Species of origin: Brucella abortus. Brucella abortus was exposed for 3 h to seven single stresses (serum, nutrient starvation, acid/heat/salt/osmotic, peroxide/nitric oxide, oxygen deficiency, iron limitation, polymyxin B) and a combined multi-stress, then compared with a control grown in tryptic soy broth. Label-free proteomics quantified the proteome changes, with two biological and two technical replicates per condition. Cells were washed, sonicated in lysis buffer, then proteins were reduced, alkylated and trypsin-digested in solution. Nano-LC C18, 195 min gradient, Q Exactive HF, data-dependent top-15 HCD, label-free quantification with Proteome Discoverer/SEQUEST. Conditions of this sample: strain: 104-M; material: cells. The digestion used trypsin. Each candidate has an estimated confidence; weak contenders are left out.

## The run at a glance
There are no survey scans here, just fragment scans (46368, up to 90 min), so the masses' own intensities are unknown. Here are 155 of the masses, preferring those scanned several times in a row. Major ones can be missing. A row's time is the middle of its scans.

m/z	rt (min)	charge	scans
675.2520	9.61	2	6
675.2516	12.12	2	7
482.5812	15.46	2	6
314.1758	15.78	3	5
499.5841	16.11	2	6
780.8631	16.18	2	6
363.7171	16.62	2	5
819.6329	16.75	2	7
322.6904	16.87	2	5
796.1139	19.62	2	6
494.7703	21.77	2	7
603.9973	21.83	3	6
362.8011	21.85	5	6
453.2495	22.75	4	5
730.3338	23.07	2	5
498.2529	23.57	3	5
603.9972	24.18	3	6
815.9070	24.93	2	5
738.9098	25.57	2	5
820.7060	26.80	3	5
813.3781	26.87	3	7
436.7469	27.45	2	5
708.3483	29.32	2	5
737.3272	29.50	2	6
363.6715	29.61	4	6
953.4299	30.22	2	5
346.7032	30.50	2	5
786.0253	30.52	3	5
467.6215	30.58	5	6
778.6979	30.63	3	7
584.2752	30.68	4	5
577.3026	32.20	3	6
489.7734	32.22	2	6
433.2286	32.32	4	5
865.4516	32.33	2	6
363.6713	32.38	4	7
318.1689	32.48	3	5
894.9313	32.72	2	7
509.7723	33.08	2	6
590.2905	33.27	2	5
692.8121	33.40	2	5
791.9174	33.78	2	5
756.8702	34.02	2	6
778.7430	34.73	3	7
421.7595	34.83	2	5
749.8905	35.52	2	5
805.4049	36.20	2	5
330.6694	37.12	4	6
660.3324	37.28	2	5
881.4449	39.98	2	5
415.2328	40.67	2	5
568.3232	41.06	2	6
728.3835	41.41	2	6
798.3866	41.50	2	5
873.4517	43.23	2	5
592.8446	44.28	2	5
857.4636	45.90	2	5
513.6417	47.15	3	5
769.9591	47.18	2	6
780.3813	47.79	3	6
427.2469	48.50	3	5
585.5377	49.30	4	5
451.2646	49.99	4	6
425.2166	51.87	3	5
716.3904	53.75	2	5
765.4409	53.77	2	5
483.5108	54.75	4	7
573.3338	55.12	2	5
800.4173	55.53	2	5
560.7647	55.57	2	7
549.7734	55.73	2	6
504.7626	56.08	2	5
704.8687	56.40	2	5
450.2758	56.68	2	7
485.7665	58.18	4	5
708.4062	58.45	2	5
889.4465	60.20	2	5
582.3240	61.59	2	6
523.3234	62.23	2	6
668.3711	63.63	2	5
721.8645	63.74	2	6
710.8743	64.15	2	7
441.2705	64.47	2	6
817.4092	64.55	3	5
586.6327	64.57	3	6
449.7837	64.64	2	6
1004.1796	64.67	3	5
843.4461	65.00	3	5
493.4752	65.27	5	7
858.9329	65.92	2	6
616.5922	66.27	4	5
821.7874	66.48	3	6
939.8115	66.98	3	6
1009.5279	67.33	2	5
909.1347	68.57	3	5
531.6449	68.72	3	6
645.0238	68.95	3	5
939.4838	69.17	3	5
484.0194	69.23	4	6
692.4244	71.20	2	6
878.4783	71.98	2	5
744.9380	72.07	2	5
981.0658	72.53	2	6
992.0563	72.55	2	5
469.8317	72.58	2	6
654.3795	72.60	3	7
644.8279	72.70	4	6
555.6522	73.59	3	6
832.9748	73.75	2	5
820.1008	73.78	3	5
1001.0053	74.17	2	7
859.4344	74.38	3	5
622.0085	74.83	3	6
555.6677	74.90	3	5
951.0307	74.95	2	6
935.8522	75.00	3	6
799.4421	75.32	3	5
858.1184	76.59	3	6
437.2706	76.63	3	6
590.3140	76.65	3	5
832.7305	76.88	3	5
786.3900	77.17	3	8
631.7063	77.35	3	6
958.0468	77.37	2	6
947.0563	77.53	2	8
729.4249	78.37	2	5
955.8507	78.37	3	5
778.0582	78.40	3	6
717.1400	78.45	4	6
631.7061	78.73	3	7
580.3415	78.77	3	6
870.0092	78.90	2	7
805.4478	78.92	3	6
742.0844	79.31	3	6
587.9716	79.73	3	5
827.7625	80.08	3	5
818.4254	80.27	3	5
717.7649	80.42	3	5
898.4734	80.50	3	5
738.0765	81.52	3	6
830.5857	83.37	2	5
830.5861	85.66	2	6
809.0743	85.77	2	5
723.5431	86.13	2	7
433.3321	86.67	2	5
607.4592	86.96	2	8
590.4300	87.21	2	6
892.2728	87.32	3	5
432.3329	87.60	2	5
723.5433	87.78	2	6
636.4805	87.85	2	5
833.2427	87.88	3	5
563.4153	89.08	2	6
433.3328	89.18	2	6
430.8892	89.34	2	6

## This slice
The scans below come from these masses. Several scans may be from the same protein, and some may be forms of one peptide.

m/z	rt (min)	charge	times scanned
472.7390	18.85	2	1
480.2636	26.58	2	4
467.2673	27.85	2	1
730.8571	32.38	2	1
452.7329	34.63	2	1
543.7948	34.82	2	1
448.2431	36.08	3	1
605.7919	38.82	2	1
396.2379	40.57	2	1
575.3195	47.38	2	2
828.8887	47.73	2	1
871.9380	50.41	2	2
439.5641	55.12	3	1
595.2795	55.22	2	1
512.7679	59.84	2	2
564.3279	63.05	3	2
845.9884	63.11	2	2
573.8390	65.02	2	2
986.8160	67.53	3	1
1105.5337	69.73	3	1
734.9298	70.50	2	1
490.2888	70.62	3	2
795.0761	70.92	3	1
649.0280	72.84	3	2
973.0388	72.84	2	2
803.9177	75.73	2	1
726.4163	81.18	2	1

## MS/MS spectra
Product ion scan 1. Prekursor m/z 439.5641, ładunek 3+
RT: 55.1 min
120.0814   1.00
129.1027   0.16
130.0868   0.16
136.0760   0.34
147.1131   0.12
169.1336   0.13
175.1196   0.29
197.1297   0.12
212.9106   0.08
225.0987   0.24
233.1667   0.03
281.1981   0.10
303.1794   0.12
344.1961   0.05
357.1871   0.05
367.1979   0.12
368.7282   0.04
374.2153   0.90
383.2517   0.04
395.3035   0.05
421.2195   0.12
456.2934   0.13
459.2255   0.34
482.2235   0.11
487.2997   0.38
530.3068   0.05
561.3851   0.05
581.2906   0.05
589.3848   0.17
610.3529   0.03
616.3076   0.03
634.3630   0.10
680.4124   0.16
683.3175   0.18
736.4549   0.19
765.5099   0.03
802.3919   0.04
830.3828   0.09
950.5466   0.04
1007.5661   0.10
Fragment annotation: y1 175.1196, y2 303.1794, y3 374.2153, y4 487.2997, y5 634.3630, b2 225.0987, b4 421.2195, b6 683.3175, b7 830.3828, y3-NH3 357.1871, a7 802.3919, int. PV-CO 169.1336, int. PV 197.1297, int. PVF 344.1961, int. PVFD 459.2255, F immonium 120.0814
Best hit: SHPVFDFLAQR
Match confidence: high
Protein: Putative NAD(P)H nitroreductase (BruAb1_1074, Q57D67)

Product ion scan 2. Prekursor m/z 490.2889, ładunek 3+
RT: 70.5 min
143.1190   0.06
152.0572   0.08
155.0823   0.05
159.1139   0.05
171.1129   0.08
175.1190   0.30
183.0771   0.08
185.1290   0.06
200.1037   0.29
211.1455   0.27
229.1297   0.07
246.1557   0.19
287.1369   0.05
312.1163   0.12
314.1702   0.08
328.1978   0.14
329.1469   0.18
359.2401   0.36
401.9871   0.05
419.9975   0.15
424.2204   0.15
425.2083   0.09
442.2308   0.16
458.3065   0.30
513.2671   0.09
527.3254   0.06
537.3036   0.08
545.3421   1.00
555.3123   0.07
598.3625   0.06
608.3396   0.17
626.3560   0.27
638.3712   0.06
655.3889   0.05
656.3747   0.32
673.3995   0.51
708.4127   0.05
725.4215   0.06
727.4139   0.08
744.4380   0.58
Fragment annotation: y1 175.1190, y2 246.1557, y3 359.2401, y4 458.3065, y5 545.3421, y6 673.3995, y7 744.4380, b2 200.1037, b3 329.1469, b4 442.2308, b5 555.3123, b6 626.3560, b7 725.4215, y2-NH3 229.1297, y5-H2O 527.3254, y6-H2O 655.3889, y6-NH3 656.3747, y6-H2O^2+ 328.1978, y7-NH3 727.4139, b2-NH3 183.0771, b3-NH3 312.1163, b4-H2O 424.2204, b4-NH3 425.2083, b5-H2O 537.3036, b6-H2O 608.3396, int. AV-CO 143.1190, int. AV 171.1129, int. IA 185.1290, int. AQS 287.1369, int. AEI 314.1702
Best hit: QAEIIAVAQSVLAR
Match confidence: high
Protein: L-erythrulose-1-phosphate isomerase (eryH, P0C119)

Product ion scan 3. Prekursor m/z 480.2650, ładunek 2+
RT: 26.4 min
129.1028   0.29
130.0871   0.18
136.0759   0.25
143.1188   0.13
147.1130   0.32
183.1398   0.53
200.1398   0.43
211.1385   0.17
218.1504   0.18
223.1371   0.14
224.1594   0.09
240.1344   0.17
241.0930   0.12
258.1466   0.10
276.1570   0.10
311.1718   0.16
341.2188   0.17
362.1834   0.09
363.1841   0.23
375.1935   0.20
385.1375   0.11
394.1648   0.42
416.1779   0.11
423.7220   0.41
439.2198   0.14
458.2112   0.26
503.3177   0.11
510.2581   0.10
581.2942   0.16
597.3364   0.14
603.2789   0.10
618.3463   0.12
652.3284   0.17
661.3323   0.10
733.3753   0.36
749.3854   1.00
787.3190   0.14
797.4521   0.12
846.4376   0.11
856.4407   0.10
Fragment annotation: y1 147.1130, y2 276.1570, y3 439.2198, y4 510.2581, y5 581.2942, y6 652.3284, y7 749.3854, y7^2+ 375.1935, y8 846.4376, y8^2+ 423.7220, y1-H2O 129.1028, y1-NH3 130.0871, y2-H2O 258.1466, int. PAA 240.1344, int. PAAA 311.1718, int. PAAAYE 603.2789, Y immonium 136.0759
Best hit: LPPAAAYEK
Match confidence: high
Protein: ABC transporter, periplasmic substrate-binding protein (BruAb2_0113, Q579X1)

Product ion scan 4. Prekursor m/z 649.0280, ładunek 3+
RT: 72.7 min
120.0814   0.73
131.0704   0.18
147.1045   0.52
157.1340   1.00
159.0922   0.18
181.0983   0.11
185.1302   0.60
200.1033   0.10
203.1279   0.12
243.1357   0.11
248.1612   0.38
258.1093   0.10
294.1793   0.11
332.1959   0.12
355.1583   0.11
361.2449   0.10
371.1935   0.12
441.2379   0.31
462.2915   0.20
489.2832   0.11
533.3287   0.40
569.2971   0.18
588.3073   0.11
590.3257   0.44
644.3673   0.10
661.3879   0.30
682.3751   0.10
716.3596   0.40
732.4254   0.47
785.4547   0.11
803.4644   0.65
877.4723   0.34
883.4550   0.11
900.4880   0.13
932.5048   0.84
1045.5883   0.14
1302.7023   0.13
Fragment annotation: y2 248.1612, y3 361.2449, y4 462.2915, y5 533.3287, y6 661.3879, y7 732.4254, y8 803.4644, y9 932.5048, y10 1045.5883, y12 1302.7023, b2 185.1302, b3 332.1959, b8 900.4880, y6-NH3 644.3673, y8-H2O 785.4547, b8-NH3 883.4550, a2 157.1340, int. AQ 200.1033, int. IE 243.1357, int. EQ 258.1093, int. IEQ 371.1935, int. PTIE 441.2379, int. PTIEQ 569.2971, int. PTIEQI 682.3751, F immonium 120.0814
Best hit: AIFPTIEQIEAAQATITK
Match confidence: high
Protein: ABC transporter, periplasmic substrate-binding protein (BruAb2_0113, Q579X1)

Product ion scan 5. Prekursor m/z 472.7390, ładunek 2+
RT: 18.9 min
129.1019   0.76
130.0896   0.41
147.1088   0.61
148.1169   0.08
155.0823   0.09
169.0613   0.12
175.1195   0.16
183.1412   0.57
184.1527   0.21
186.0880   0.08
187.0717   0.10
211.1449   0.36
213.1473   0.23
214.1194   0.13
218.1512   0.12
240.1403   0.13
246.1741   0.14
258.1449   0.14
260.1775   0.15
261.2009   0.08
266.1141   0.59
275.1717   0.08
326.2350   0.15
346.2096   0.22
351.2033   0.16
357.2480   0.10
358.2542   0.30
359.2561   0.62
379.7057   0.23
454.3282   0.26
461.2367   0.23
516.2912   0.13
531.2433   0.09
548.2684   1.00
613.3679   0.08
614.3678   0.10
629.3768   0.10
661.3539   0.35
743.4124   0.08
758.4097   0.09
Fragment annotation: y2 275.1717, y3 346.2096, y4 461.2367, y5 548.2684, y6 661.3539, y7 758.4097, y7^2+ 379.7057, b2 187.0717, y1-H2O 129.1019, y2-NH3 258.1449, y5-NH3 531.2433, b2-H2O 169.0613, b3-H2O 266.1141
Best hit: EGPLSDAQK
Match confidence: high
Protein: Putative NAD(P)H nitroreductase (BruAb1_1074, Q57D67)

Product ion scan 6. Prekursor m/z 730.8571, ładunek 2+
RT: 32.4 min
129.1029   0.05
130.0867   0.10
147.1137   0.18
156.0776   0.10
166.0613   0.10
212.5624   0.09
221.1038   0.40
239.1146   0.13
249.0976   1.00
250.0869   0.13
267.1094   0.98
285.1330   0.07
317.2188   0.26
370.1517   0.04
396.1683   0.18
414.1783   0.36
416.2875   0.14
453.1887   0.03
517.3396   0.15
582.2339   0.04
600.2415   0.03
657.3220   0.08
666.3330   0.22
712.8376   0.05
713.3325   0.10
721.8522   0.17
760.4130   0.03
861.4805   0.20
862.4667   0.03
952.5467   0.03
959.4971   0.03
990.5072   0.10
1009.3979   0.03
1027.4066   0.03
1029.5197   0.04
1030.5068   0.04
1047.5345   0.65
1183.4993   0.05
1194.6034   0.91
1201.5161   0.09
Fragment annotation: y1 147.1137, y3 317.2188, y4 416.2875, y5 517.3396, y9 990.5072, y10 1047.5345, y11 1194.6034, y12^2+ 666.3330, b2 267.1094, b3 414.1783, b5 600.2415, b11 1201.5161, y1-H2O 129.1029, y1-NH3 130.0867, y10-H2O 1029.5197, y10-NH3 1030.5068, y12-H2O^2+ 657.3220, b2-H2O 249.0976, b3-H2O 396.1683, b4-H2O 453.1887, b5-H2O 582.2339, b9-H2O 1027.4066, b11-H2O 1183.4993, a2 239.1146, p-H2O^2+ 721.8522, int. HF 285.1330
Best hit: EHFGETNETVGLK
Match confidence: high
Protein: L-erythrulose-1-phosphate isomerase (eryH, P0C119)

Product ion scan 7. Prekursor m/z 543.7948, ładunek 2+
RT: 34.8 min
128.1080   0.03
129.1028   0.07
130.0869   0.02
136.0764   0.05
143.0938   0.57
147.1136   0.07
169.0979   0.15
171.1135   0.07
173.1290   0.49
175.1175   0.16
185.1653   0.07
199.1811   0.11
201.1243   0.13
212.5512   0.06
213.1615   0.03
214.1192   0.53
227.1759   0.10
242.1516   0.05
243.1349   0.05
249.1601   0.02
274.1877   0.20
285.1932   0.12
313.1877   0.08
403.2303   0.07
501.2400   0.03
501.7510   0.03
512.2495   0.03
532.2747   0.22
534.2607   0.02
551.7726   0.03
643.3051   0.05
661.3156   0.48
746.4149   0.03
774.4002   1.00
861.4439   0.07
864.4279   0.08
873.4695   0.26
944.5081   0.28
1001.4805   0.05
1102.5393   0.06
Fragment annotation: y1 175.1175, y2 274.1877, y3 403.2303, y4 532.2747, y5 661.3156, y6 774.4002, y7 873.4695, y8 944.5081, b3 214.1192, b4 313.1877, y5-H2O 643.3051, a4 285.1932, int. AV 171.1135, int. VL-CO 185.1653, int. VL 213.1615, int. AAV 242.1516, int. LE 243.1349
Best hit: AAAVLEEEVR
Match confidence: high
Protein: L-erythrulose-1-phosphate isomerase (eryH, P0C119)

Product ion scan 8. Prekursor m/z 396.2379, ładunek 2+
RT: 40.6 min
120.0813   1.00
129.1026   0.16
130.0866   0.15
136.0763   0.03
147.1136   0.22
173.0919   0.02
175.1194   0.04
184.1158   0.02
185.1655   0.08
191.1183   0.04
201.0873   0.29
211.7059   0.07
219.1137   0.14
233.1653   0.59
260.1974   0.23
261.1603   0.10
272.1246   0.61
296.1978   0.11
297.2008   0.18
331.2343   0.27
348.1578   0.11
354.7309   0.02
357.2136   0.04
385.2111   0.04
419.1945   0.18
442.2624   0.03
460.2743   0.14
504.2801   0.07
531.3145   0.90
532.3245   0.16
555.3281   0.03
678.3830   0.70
Fragment annotation: y1 147.1136, y2 260.1974, y3 331.2343, y4 460.2743, y5 531.3145, y6 678.3830, b2 261.1603, y1-H2O 129.1026, y1-NH3 130.0866, y4-H2O 442.2624, a2 233.1653, int. AE-CO 173.0919, int. FA-CO 191.1183, int. AE 201.0873, int. FA 219.1137, int. AEA 272.1246, int. FAE 348.1578, int. AEAL 385.2111, int. FAEA 419.1945, F immonium 120.0813
Best hit: LFAEALK
Match confidence: high
Protein: L-erythrulose-1-phosphate isomerase (eryH, P0C119)

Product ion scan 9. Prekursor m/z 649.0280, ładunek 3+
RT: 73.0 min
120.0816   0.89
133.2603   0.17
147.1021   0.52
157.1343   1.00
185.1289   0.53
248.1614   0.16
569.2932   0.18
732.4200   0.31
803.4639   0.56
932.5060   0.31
Same precursor as scan 4 and at about the same time. The peaks in common include that scan's b2, y2, y7, y8 and y9.
Fragment annotation: y2 248.1614, y7 732.4200, y8 803.4639, y9 932.5060, b2 185.1289, a2 157.1343, int. PTIEQ 569.2932, F immonium 120.0816
Best hit: AIFPTIEQIEAAQATITK
Match confidence: fairly high
Protein: ABC transporter, periplasmic substrate-binding protein (BruAb2_0113, Q579X1)

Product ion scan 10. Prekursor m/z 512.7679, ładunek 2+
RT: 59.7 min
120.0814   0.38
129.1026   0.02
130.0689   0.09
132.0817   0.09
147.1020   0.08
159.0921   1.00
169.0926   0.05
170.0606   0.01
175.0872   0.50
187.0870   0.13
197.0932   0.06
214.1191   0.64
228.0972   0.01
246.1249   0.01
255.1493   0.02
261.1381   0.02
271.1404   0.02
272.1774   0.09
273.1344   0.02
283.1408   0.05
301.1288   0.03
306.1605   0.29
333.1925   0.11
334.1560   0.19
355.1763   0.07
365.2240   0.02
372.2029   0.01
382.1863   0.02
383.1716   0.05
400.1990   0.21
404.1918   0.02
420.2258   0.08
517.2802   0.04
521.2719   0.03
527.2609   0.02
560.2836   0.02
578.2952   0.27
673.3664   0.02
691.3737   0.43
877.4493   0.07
Fragment annotation: y2 333.1925, y3 420.2258, y4 521.2719, y4^2+ 261.1381, y5 578.2952, y6 691.3737, y7 877.4493, b2 334.1560, y1-H2O 129.1026, y5-H2O 560.2836, y6-H2O 673.3664, a2 306.1605, F immonium 120.0814, W immonium 159.0921
Best hit: FWIGTSWK
Match confidence: high
Protein: L-erythrulose-1-phosphate isomerase (eryH, P0C119)

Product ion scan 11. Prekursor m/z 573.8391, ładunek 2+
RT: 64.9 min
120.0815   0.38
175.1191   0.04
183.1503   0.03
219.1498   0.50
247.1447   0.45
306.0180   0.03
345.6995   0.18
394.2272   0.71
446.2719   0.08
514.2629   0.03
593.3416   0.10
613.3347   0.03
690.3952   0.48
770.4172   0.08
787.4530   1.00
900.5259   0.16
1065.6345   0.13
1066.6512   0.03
Fragment annotation: y1 175.1191, y4 446.2719, y5 593.3416, y6 690.3952, y6^2+ 345.6995, y7 787.4530, y7^2+ 394.2272, y8 900.5259, b2 247.1447, y7-NH3 770.4172, a2 219.1498, int. PPFTA 514.2629, int. PPFTAV 613.3347, F immonium 120.0815
Best hit: FVIPPFTAVR
Match confidence: high
Protein: L-erythrulose-1-phosphate isomerase (eryH, P0C119)

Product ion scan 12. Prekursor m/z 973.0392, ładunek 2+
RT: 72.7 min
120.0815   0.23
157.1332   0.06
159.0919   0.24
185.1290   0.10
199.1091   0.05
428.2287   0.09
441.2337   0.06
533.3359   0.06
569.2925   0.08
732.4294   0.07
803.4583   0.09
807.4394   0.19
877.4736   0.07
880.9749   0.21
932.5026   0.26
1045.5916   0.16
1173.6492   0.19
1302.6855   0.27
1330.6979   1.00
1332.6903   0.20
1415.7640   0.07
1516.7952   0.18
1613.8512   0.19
Same neutral mass as scan 4, at another charge and at about the same time. Recurring here: that scan's b2, y5, y7, y8, y9, y10 and y12.
Fragment annotation: y5 533.3359, y7 732.4294, y8 803.4583, y9 932.5026, y10 1045.5916, y11 1173.6492, y12 1302.6855, y13 1415.7640, y14 1516.7952, y15 1613.8512, y15^2+ 807.4394, y16^2+ 880.9749, b2 185.1290, a2 157.1332, int. PT 199.1091, int. PTIE 441.2337, int. PTIEQ 569.2925, F immonium 120.0815
Best hit: AIFPTIEQIEAAQATITK
Match confidence: high
Protein: ABC transporter, periplasmic substrate-binding protein (BruAb2_0113, Q579X1)

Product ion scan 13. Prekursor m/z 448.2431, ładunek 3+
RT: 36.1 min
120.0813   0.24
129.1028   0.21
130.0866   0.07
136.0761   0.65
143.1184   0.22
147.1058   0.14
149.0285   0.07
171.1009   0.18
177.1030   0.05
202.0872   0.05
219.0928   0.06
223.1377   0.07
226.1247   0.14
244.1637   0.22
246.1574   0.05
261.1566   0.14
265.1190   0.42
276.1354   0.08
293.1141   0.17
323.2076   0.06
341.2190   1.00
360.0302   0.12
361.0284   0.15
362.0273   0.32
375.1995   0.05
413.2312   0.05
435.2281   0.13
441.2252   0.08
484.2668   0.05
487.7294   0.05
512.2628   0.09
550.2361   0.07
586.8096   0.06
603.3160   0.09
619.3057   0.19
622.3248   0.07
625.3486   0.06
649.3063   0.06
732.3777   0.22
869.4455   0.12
Fragment annotation: y2 261.1566, y6 619.3057, y7 732.3777, y8 869.4455, y8^2+ 435.2281, y11^2+ 586.8096, y12^2+ 622.3248, b4 375.1995, y1-H2O 129.1028, y1-NH3 130.0866, a2 143.1184, int. AGF 276.1354, int. GFVH 441.2252, F immonium 120.0813
Best hit: VAGFVHIGTAENK
Match confidence: high
Protein: Putative NAD(P)H nitroreductase (BruAb1_1074, Q57D67)

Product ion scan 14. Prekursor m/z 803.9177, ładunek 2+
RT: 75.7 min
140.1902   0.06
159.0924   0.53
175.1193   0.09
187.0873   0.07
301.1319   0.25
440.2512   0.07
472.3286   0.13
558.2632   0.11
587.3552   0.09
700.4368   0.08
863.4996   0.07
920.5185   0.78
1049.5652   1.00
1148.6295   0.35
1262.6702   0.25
Fragment annotation: y1 175.1193, y4 472.3286, y5 587.3552, y6 700.4368, y7 863.4996, y8 920.5185, y9 1049.5652, y10 1148.6295, y11 1262.6702, b5 558.2632, int. WN 301.1319, W immonium 159.0924
Best hit: SAWNVEGYLDILAR
Match confidence: high
Protein: L-erythrulose-1-phosphate isomerase (eryH, P0C119)

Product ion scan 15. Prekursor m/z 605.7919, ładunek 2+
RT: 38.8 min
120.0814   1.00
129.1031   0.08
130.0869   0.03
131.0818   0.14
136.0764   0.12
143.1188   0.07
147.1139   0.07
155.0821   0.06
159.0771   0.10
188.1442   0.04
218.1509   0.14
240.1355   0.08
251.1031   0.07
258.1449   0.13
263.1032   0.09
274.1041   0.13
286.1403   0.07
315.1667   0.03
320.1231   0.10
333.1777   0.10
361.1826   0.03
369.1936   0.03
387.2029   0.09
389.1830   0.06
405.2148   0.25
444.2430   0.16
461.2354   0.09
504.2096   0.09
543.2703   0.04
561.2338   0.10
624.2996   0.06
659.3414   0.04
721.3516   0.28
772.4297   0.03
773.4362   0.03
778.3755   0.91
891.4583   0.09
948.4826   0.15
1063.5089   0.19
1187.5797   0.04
Fragment annotation: nothing assigned
Best hit: not identified
Seems to contain ions of: FNGIGPYQDAK/2 at m/z 605.30, with y1 147.1139, y2 218.1509, y3 333.1777, y4 461.2354, y5 624.2996, y6 721.3516, y7 778.3755, y8 891.4583, y9 948.4826

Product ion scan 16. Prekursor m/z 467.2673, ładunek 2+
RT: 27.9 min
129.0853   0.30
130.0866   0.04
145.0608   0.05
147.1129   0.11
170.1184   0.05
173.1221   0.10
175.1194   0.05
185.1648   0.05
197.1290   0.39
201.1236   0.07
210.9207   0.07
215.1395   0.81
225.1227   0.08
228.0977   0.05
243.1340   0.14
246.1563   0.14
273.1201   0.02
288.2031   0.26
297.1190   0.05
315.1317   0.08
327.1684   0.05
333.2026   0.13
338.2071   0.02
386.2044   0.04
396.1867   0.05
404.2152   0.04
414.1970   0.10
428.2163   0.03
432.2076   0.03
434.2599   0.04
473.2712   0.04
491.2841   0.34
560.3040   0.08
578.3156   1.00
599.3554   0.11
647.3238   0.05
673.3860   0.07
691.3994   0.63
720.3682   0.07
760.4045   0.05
Fragment annotation: y1 147.1129, y4 434.2599, y5 491.2841, y6 578.3156, y7 691.3994, b2 243.1340, y1-NH3 130.0866, y5-H2O 473.2712, y6-H2O 560.3040, y7-H2O 673.3860, b2-H2O 225.1227, b3-H2O 338.2071, a2 215.1395, int. SG 145.0608, int. LS 201.1236
Best hit: EILSGTSVK
Match confidence: high
Protein: L-erythrulose-1-phosphate isomerase (eryH, P0C119)

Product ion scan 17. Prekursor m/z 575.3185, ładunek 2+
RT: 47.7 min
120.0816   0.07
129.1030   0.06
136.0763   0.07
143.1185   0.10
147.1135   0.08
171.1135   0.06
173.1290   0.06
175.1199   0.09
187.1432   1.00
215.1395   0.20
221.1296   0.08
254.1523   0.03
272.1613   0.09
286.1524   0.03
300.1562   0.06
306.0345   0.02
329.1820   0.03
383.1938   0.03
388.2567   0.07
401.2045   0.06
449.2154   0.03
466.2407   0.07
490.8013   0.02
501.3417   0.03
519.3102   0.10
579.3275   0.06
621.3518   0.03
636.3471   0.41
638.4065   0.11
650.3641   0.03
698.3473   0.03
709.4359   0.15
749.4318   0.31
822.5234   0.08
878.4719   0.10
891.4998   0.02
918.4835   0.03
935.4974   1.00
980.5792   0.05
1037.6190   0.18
Fragment annotation: y1 175.1199, y3 466.2407, y4 579.3275, y5 636.3471, y6 749.4318, y7 878.4719, y8 935.4974, b2 215.1395, b3 272.1613, b4 401.2045, y2-NH3 286.1524, y3-NH3 449.2154, b3-H2O 254.1523, b4-H2O 383.1938, a2 187.1432, int. LG-CO 143.1185, int. LG 171.1135, int. LGE 300.1562, Y immonium 136.0763
Best hit: TLGELGLYQR
Match confidence: high
Protein: Nickel-cobalt-cadmium resistance protein (BruAb1_2093, Q57AE4)

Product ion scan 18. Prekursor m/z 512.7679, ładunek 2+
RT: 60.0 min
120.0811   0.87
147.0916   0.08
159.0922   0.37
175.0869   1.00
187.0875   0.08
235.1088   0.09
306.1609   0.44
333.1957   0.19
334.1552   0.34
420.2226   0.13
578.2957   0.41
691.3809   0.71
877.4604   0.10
Same precursor as scan 10 and at about the same time. Shared peaks include that scan's b2, y2, y3, y5, y6 and y7.
Fragment annotation: y2 333.1957, y3 420.2226, y5 578.2957, y6 691.3809, y7 877.4604, b2 334.1552, a2 306.1609, F immonium 120.0811, W immonium 159.0922
Best hit: FWIGTSWK
Match confidence: high
Protein: L-erythrulose-1-phosphate isomerase (eryH, P0C119)

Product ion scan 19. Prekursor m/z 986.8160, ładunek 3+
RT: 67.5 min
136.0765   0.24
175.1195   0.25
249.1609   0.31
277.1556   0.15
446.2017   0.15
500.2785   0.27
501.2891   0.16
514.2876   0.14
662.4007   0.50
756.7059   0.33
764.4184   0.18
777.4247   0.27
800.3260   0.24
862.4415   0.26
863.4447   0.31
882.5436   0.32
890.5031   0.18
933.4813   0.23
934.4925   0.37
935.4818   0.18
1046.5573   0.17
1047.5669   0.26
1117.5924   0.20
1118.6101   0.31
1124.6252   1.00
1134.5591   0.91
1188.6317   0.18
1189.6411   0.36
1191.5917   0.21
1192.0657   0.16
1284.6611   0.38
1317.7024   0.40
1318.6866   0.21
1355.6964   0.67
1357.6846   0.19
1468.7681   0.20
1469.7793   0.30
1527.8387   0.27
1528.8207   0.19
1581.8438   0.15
Fragment annotation: y1 175.1195, y6 662.4007, y7 777.4247, y8 890.5031, y9^2+ 514.2876, y10 1124.6252, y11 1284.6611, y12 1355.6964, y13 1468.7681, y14 1581.8438, y20^2+ 1134.5591, y21^2+ 1191.5917, b2 277.1556, a2 249.1609, Y immonium 136.0765, y13 13C 1469.7793
Best hit: LYGGSVNPGNC(+57.02)EELIAC(+57.02)PHIDGLFIGR
Match confidence: high
Protein: L-erythrulose-1-phosphate isomerase (eryH, P0C119)

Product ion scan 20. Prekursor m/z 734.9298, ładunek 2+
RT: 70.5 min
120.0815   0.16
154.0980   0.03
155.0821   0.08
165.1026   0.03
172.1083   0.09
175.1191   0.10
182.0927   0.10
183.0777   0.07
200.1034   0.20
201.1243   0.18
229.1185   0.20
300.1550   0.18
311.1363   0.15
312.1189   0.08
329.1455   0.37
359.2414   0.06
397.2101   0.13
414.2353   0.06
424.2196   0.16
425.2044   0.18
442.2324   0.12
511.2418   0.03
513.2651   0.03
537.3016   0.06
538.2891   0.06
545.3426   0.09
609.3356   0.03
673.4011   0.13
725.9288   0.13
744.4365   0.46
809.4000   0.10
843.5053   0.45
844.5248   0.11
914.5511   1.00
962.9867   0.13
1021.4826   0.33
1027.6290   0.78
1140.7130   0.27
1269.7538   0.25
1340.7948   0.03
Same neutral mass as scan 2, in a different charge state and at about the same time. Shared peaks include scan 2's b2, b3, b4, y1, y3, y5, y6 and y7.
Fragment annotation: y1 175.1191, y3 359.2414, y5 545.3426, y6 673.4011, y7 744.4365, y8 843.5053, y9 914.5511, y10 1027.6290, y11 1140.7130, y12 1269.7538, y13 1340.7948, b2 200.1034, b3 329.1455, b4 442.2324, b2-H2O 182.0927, b2-NH3 183.0777, b3-H2O 311.1363, b3-NH3 312.1189, b4-H2O 424.2196, b4-NH3 425.2044, b5-H2O 537.3016, b5-NH3 538.2891, a2 172.1083, a4 414.2353, p-H2O^2+ 725.9288
Best hit: QAEIIAVAQSVLAR
Match confidence: high
Protein: L-erythrulose-1-phosphate isomerase (eryH, P0C119)

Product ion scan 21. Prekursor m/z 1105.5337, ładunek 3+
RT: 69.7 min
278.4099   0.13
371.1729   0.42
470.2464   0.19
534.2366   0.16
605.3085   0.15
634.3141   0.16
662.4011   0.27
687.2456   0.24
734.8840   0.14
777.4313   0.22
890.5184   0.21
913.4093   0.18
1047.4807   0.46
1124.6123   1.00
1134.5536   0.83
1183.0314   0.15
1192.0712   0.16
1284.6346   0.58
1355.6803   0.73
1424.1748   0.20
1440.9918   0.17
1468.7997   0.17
Compared with scan 19, the neutral mass is about 356.15 Da heavier. The peaks in common include scan 19's y6, y7, y8, y10, y11, y12, y13 and y20^2+.
Fragment annotation: y6 662.4011, y7 777.4313, y8 890.5184, y10 1124.6123, y11 1284.6346, y12 1355.6803, y13 1468.7997, y13^2+ 734.8840, y20^2+ 1134.5536, b4 470.2464, b10 1047.4807, y11-NH3^2+ 634.3141, int. PC(+57.02)LY 534.2366, int. PGNC(+57.02)EE 687.2456
Best hit: VPC(+57.02)LYGGSVNPGNC(+57.02)EELIAC(+57.02)PHIDGLFIGR
Match confidence: fairly high
Protein: L-erythrulose-1-phosphate isomerase (eryH, P0C119)

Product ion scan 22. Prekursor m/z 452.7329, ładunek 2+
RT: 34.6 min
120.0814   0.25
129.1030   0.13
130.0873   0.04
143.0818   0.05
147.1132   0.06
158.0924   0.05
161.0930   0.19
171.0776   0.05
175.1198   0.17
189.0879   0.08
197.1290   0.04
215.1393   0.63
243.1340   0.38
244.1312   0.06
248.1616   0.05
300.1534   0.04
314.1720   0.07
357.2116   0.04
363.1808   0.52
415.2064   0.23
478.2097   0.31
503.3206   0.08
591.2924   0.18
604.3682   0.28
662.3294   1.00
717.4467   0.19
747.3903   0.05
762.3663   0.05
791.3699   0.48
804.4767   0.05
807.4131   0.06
Fragment annotation: y1 175.1198, y3 363.1808, y4 478.2097, y5 591.2924, y6 662.3294, y7 791.3699, b2 243.1340, b3 314.1720, y1-NH3 158.0924, a2 215.1393, int. AID 300.1534
Best hit: IEAIDMGR
Match confidence: high
Protein: UPF0262 protein BruAb1_0279 (BruAb1_0279, Q57FA0)

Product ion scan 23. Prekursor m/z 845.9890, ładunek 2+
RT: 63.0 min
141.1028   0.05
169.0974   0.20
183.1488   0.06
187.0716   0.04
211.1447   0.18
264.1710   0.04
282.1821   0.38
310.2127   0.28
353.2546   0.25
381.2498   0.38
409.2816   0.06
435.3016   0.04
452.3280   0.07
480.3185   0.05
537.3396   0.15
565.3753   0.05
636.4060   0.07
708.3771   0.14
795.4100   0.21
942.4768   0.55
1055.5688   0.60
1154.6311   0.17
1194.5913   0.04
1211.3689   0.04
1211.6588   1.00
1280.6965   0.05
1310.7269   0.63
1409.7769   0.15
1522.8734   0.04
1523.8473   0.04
Fragment annotation: y6 708.3771, y7 795.4100, y8 942.4768, y9 1055.5688, y10 1154.6311, y11 1211.6588, y12 1310.7269, y13 1409.7769, y14 1522.8734, b2 169.0974, b3 282.1821, b4 381.2498, b5 480.3185, b6 537.3396, b7 636.4060, b3-H2O 264.1710, a2 141.1028, a4 353.2546, int. PL-CO 183.1488, int. PL 211.1447, int. PLV 310.2127, int. PLVV 409.2816
Best hit: APLVVGVIFSPVAHER
Match confidence: high
Protein: Putative NAD(P)H nitroreductase (BruAb1_1074, Q57D67)

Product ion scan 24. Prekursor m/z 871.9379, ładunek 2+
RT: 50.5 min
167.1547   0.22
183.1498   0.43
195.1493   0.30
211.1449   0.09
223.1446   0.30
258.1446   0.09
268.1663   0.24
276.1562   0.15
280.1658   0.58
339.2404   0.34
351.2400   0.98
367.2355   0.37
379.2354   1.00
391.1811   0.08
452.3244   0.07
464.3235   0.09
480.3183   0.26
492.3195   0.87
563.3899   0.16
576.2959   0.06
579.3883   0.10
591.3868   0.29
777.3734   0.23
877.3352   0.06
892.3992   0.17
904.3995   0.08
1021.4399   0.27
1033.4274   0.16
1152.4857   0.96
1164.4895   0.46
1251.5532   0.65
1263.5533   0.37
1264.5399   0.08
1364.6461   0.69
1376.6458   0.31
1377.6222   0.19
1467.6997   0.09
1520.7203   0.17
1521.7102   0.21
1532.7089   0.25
Fragment annotation: nothing assigned
Best hit: unknown

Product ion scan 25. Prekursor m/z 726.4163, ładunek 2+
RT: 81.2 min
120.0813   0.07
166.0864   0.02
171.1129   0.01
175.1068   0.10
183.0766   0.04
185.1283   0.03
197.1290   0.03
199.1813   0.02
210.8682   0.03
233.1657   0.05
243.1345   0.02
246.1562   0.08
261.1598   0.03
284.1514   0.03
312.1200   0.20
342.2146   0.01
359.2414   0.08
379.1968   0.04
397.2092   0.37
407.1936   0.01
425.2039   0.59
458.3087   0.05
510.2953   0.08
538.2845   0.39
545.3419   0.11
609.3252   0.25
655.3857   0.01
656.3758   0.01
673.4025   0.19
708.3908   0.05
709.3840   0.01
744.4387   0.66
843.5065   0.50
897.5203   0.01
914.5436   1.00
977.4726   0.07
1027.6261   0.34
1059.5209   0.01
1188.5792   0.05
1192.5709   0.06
Compared with scan 2, this peptide measures about 17.03 Da lighter. Recurring here: scan 2's y2, y3, y4, y5, y6 and y7. Shifted by that mass: scan 2's b2 to 183.0766, b3 to 312.1200, b4 to 425.2039, b5 to 538.2845, b6 to 609.3252.
Fragment annotation: y2 246.1562, y3 359.2414, y4 458.3087, y5 545.3419, y6 673.4025, y7 744.4387, y8 843.5065, y9 914.5436, y10 1027.6261, b2 183.0766, b3 312.1200, b4 425.2039, b5 538.2845, b6 609.3252, b7 708.3908, y3-NH3 342.2146, y6-H2O 655.3857, y6-NH3 656.3758, y9-NH3 897.5203, b4-H2O 407.1936, a4 397.2092, a5 510.2953, int. AV 171.1129, int. IA 185.1283, int. EI 243.1345
Best hit: (-17.03)-QAEIIAVAQSVLAR
Match confidence: high
Protein: L-erythrulose-1-phosphate isomerase (eryH, P0C119)

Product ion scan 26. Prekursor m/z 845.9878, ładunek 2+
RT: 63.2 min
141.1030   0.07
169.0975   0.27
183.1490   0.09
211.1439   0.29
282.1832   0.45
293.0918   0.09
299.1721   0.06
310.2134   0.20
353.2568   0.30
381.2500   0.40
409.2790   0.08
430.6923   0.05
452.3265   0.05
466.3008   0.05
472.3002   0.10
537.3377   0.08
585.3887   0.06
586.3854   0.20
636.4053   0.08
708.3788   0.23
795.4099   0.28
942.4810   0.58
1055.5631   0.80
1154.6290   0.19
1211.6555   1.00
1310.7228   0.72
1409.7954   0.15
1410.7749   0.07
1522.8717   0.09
The same precursor as scan 23 and at about the same time. The peaks in common include scan 23's y7, y8, y9, y10, y11, y12, y13 and y14.
Fragment annotation: y6 708.3788, y7 795.4099, y8 942.4810, y9 1055.5631, y10 1154.6290, y11 1211.6555, y12 1310.7228, y13 1409.7954, y14 1522.8717, b2 169.0975, b3 282.1832, b4 381.2500, b6 537.3377, b7 636.4053, a2 141.1030, a4 353.2568, int. PL-CO 183.1490, int. PL 211.1439, int. PLV 310.2134, int. PLVV 409.2790, int. PLVVG 466.3008
Best hit: APLVVGVIFSPVAHER
Match confidence: high
Protein: Putative NAD(P)H nitroreductase (BruAb1_1074, Q57D67)

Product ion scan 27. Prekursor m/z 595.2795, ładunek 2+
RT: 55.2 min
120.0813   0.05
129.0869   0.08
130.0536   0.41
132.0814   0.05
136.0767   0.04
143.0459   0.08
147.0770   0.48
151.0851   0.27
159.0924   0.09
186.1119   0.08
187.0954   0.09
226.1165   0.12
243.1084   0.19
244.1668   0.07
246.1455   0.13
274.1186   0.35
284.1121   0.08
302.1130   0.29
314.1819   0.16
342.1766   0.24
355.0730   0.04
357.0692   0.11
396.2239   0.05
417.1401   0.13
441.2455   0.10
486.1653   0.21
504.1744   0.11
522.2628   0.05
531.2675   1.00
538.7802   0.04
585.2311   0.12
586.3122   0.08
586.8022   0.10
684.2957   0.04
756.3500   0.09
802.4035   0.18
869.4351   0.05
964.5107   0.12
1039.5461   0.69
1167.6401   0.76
Fragment annotation: y1 147.0770, y2 246.1455, b2 302.1130, b3 417.1401, b4 504.1744, y3-H2O 342.1766, b4-H2O 486.1653, b5-H2O 585.2311, b6-H2O 684.2957, a2 274.1186, int. GAN 243.1084, W immonium 159.0924
Best hit: DWDSVVGANVQ
Match confidence: fairly high
Protein: ABC transporter, periplasmic substrate-binding protein (BruAb2_0113, Q579X1)

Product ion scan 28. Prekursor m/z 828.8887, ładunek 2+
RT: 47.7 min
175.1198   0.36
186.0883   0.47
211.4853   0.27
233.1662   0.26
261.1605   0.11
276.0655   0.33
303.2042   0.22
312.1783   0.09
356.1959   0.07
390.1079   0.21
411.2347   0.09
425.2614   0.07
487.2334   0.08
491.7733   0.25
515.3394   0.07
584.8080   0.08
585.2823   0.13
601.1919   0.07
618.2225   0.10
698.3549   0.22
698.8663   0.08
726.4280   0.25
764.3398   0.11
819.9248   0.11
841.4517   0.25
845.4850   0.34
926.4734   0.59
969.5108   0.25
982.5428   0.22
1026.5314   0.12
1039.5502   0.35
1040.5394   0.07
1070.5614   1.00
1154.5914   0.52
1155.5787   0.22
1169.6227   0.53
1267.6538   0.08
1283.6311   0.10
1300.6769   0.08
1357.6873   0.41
Fragment annotation: y1 175.1198, y5 585.2823, y6 698.3549, y8 926.4734, y9 1039.5502, y10 1154.5914, y11 1267.6538, b2 276.0655, b3 390.1079, b5 618.2225, b5-NH3 601.1919
Best hit: DC(+57.02)NLDIVELGHSER
Match confidence: high
Protein: L-erythrulose-1-phosphate isomerase (eryH, P0C119)

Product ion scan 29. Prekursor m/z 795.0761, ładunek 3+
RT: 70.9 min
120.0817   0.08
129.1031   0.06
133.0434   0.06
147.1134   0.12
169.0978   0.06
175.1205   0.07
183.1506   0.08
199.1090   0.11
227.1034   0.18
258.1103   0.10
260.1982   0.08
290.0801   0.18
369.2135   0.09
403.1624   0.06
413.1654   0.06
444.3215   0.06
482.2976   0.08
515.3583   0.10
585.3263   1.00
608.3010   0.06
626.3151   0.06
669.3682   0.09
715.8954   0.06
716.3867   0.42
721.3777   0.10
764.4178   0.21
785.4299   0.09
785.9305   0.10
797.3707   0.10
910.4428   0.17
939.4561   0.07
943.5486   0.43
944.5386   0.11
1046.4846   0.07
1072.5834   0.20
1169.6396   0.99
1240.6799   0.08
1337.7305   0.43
Fragment annotation: y1 147.1134, y2 260.1982, y4 444.3215, y5 515.3583, y9 943.5486, y10 1072.5834, y11 1169.6396, y11^2+ 585.3263, y12 1240.6799, y13 1337.7305, y13^2+ 669.3682, b10 1046.4846, y1-H2O 129.1031, b3-H2O 258.1103, b7-H2O 626.3151, int. PA 169.0978, int. TP 199.1090, int. EP 227.1034, int. C(+57.02)E 290.0801, int. PISA 369.2135, int. IC(+57.02)E 403.1624, int. PEGE 413.1654, int. PISAI 482.2976, C(cam) immonium 133.0434
Best hit: SSTPISAIC(+57.02)EPAPEGEELAALLK
Match confidence: fairly high
Protein: Putative NAD(P)H nitroreductase (BruAb1_1074, Q57D67)

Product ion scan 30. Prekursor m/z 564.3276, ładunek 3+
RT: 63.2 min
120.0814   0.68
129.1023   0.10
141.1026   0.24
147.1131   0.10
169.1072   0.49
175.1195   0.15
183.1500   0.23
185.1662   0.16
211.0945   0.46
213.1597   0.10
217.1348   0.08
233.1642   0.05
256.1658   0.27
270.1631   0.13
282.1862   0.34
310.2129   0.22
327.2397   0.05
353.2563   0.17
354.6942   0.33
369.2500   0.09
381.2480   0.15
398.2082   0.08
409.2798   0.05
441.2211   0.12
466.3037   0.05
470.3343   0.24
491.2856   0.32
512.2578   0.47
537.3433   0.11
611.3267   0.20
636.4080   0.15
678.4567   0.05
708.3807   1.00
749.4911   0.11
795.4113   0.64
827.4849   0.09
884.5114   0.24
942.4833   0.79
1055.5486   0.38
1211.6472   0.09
Same neutral mass as scan 26, at another charge and at about the same time. Recurring here: that scan's b4, b6, b7, y6, y7, y8, y9 and y11.
Fragment annotation: y1 175.1195, y3 441.2211, y4 512.2578, y5 611.3267, y6 708.3807, y6^2+ 354.6942, y7 795.4113, y7^2+ 398.2082, y8 942.4833, y9 1055.5486, y11 1211.6472, b3 282.1862, b4 381.2480, b6 537.3433, b7 636.4080, b8 749.4911, a2 141.1026, a4 353.2563, int. LV-CO 185.1662, int. LV 213.1597, int. VVG 256.1658, int. PLV 310.2129, int. LVVG 369.2500, int. PLVV 409.2798, int. PLVVG 466.3037, F immonium 120.0814
Best hit: APLVVGVIFSPVAHER
Match confidence: high
Protein: Putative NAD(P)H nitroreductase (BruAb1_1074, Q57D67)

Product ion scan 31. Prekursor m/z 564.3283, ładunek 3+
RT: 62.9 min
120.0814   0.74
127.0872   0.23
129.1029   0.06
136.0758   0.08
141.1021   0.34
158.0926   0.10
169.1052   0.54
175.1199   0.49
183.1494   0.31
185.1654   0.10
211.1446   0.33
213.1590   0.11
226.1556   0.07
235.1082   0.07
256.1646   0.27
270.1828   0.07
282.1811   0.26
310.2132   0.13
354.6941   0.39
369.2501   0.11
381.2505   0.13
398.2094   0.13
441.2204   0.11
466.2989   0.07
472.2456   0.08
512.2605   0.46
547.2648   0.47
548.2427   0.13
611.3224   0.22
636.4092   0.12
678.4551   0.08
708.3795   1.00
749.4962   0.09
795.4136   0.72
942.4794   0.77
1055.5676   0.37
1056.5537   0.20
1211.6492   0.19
The same neutral mass as scan 23, at another charge and at about the same time. The peaks in common include that scan's b3, b4, b7, y6, y7, y8, y9 and y11.
Fragment annotation: y1 175.1199, y3 441.2204, y4 512.2605, y5 611.3224, y6 708.3795, y6^2+ 354.6941, y7 795.4136, y7^2+ 398.2094, y8 942.4794, y9 1055.5676, y11 1211.6492, b3 282.1811, b4 381.2505, b7 636.4092, b8 749.4962, y1-NH3 158.0926, a2 141.1021, int. PL-CO 183.1494, int. LV-CO 185.1654, int. PL 211.1446, int. LV 213.1590, int. FS 235.1082, int. VVG 256.1646, int. GVI 270.1828, int. PLV 310.2132, int. LVVG 369.2501, F immonium 120.0814
Best hit: APLVVGVIFSPVAHER
Match confidence: high
Protein: Putative NAD(P)H nitroreductase (BruAb1_1074, Q57D67)

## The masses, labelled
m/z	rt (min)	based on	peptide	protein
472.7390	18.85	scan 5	EGPLSDAQK	Putative NAD(P)H nitroreductase (Q57D67)
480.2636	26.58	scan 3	LPPAAAYEK	ABC transporter, periplasmic substrate-binding protein (Q579X1)
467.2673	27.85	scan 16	EILSGTSVK	eryH
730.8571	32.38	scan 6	EHFGETNETVGLK	eryH
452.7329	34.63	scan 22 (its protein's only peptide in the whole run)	IEAIDMGR	BruAb1_0279 (rests on one peptide)
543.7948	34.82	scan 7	AAAVLEEEVR	eryH
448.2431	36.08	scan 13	VAGFVHIGTAENK	Putative NAD(P)H nitroreductase (Q57D67)
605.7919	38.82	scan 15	unknown	-
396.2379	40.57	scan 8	LFAEALK	eryH
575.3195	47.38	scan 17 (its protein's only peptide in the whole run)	TLGELGLYQR	Nickel-cobalt-cadmium resistance protein (Q57AE4) (rests on one peptide)
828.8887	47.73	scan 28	DC(+57.02)NLDIVELGHSER	eryH
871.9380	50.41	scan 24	unknown	-
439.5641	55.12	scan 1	SHPVFDFLAQR	Putative NAD(P)H nitroreductase (Q57D67)
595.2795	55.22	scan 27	DWDSVVGANVQ	ABC transporter, periplasmic substrate-binding protein (Q579X1)
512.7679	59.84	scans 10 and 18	FWIGTSWK	eryH
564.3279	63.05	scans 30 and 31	APLVVGVIFSPVAHER	Putative NAD(P)H nitroreductase (Q57D67)
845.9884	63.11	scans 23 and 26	APLVVGVIFSPVAHER	Putative NAD(P)H nitroreductase (Q57D67)
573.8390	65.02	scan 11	FVIPPFTAVR	eryH
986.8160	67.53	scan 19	LYGGSVNPGNC(+57.02)EELIAC(+57.02)PHIDGLFIGR	eryH
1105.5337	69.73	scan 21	VPC(+57.02)LYGGSVNPGNC(+57.02)EELIAC(+57.02)PHIDGLFIGR	eryH
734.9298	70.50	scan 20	QAEIIAVAQSVLAR	eryH
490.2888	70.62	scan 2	QAEIIAVAQSVLAR	eryH
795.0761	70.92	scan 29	SSTPISAIC(+57.02)EPAPEGEELAALLK	Putative NAD(P)H nitroreductase (Q57D67)
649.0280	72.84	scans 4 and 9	AIFPTIEQIEAAQATITK	ABC transporter, periplasmic substrate-binding protein (Q579X1)
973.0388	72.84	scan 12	AIFPTIEQIEAAQATITK	ABC transporter, periplasmic substrate-binding protein (Q579X1)
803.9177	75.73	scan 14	SAWNVEGYLDILAR	eryH
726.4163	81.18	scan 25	(-17.03)-QAEIIAVAQSVLAR	eryH

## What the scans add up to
- Scans 1, 5, 13, 23, 26, 29, 30 and 31: 5 peptides of Putative NAD(P)H nitroreductase (BruAb1_1074, Q57D67). These scans cover residues 2-35, 74-82, 92-107 and 160-172 of its 194 residues.
- Scans 2, 6, 7, 8, 10, 11, 14, 16, 18, 19, 20, 21, 25 and 28: 11 peptides of L-erythrulose-1-phosphate isomerase (eryH, P0C119). These scans cover residues 4-11, 21-27, 40-49, 53-61, 86-99, 101-113, 140-149, 190-203 and 205-248 of its 256 residues.
- Scans 3, 4, 9, 12 and 27: 3 peptides of ABC transporter, periplasmic substrate-binding protein (BruAb2_0113, Q579X1). These scans cover residues 330-367 of its 367 residues.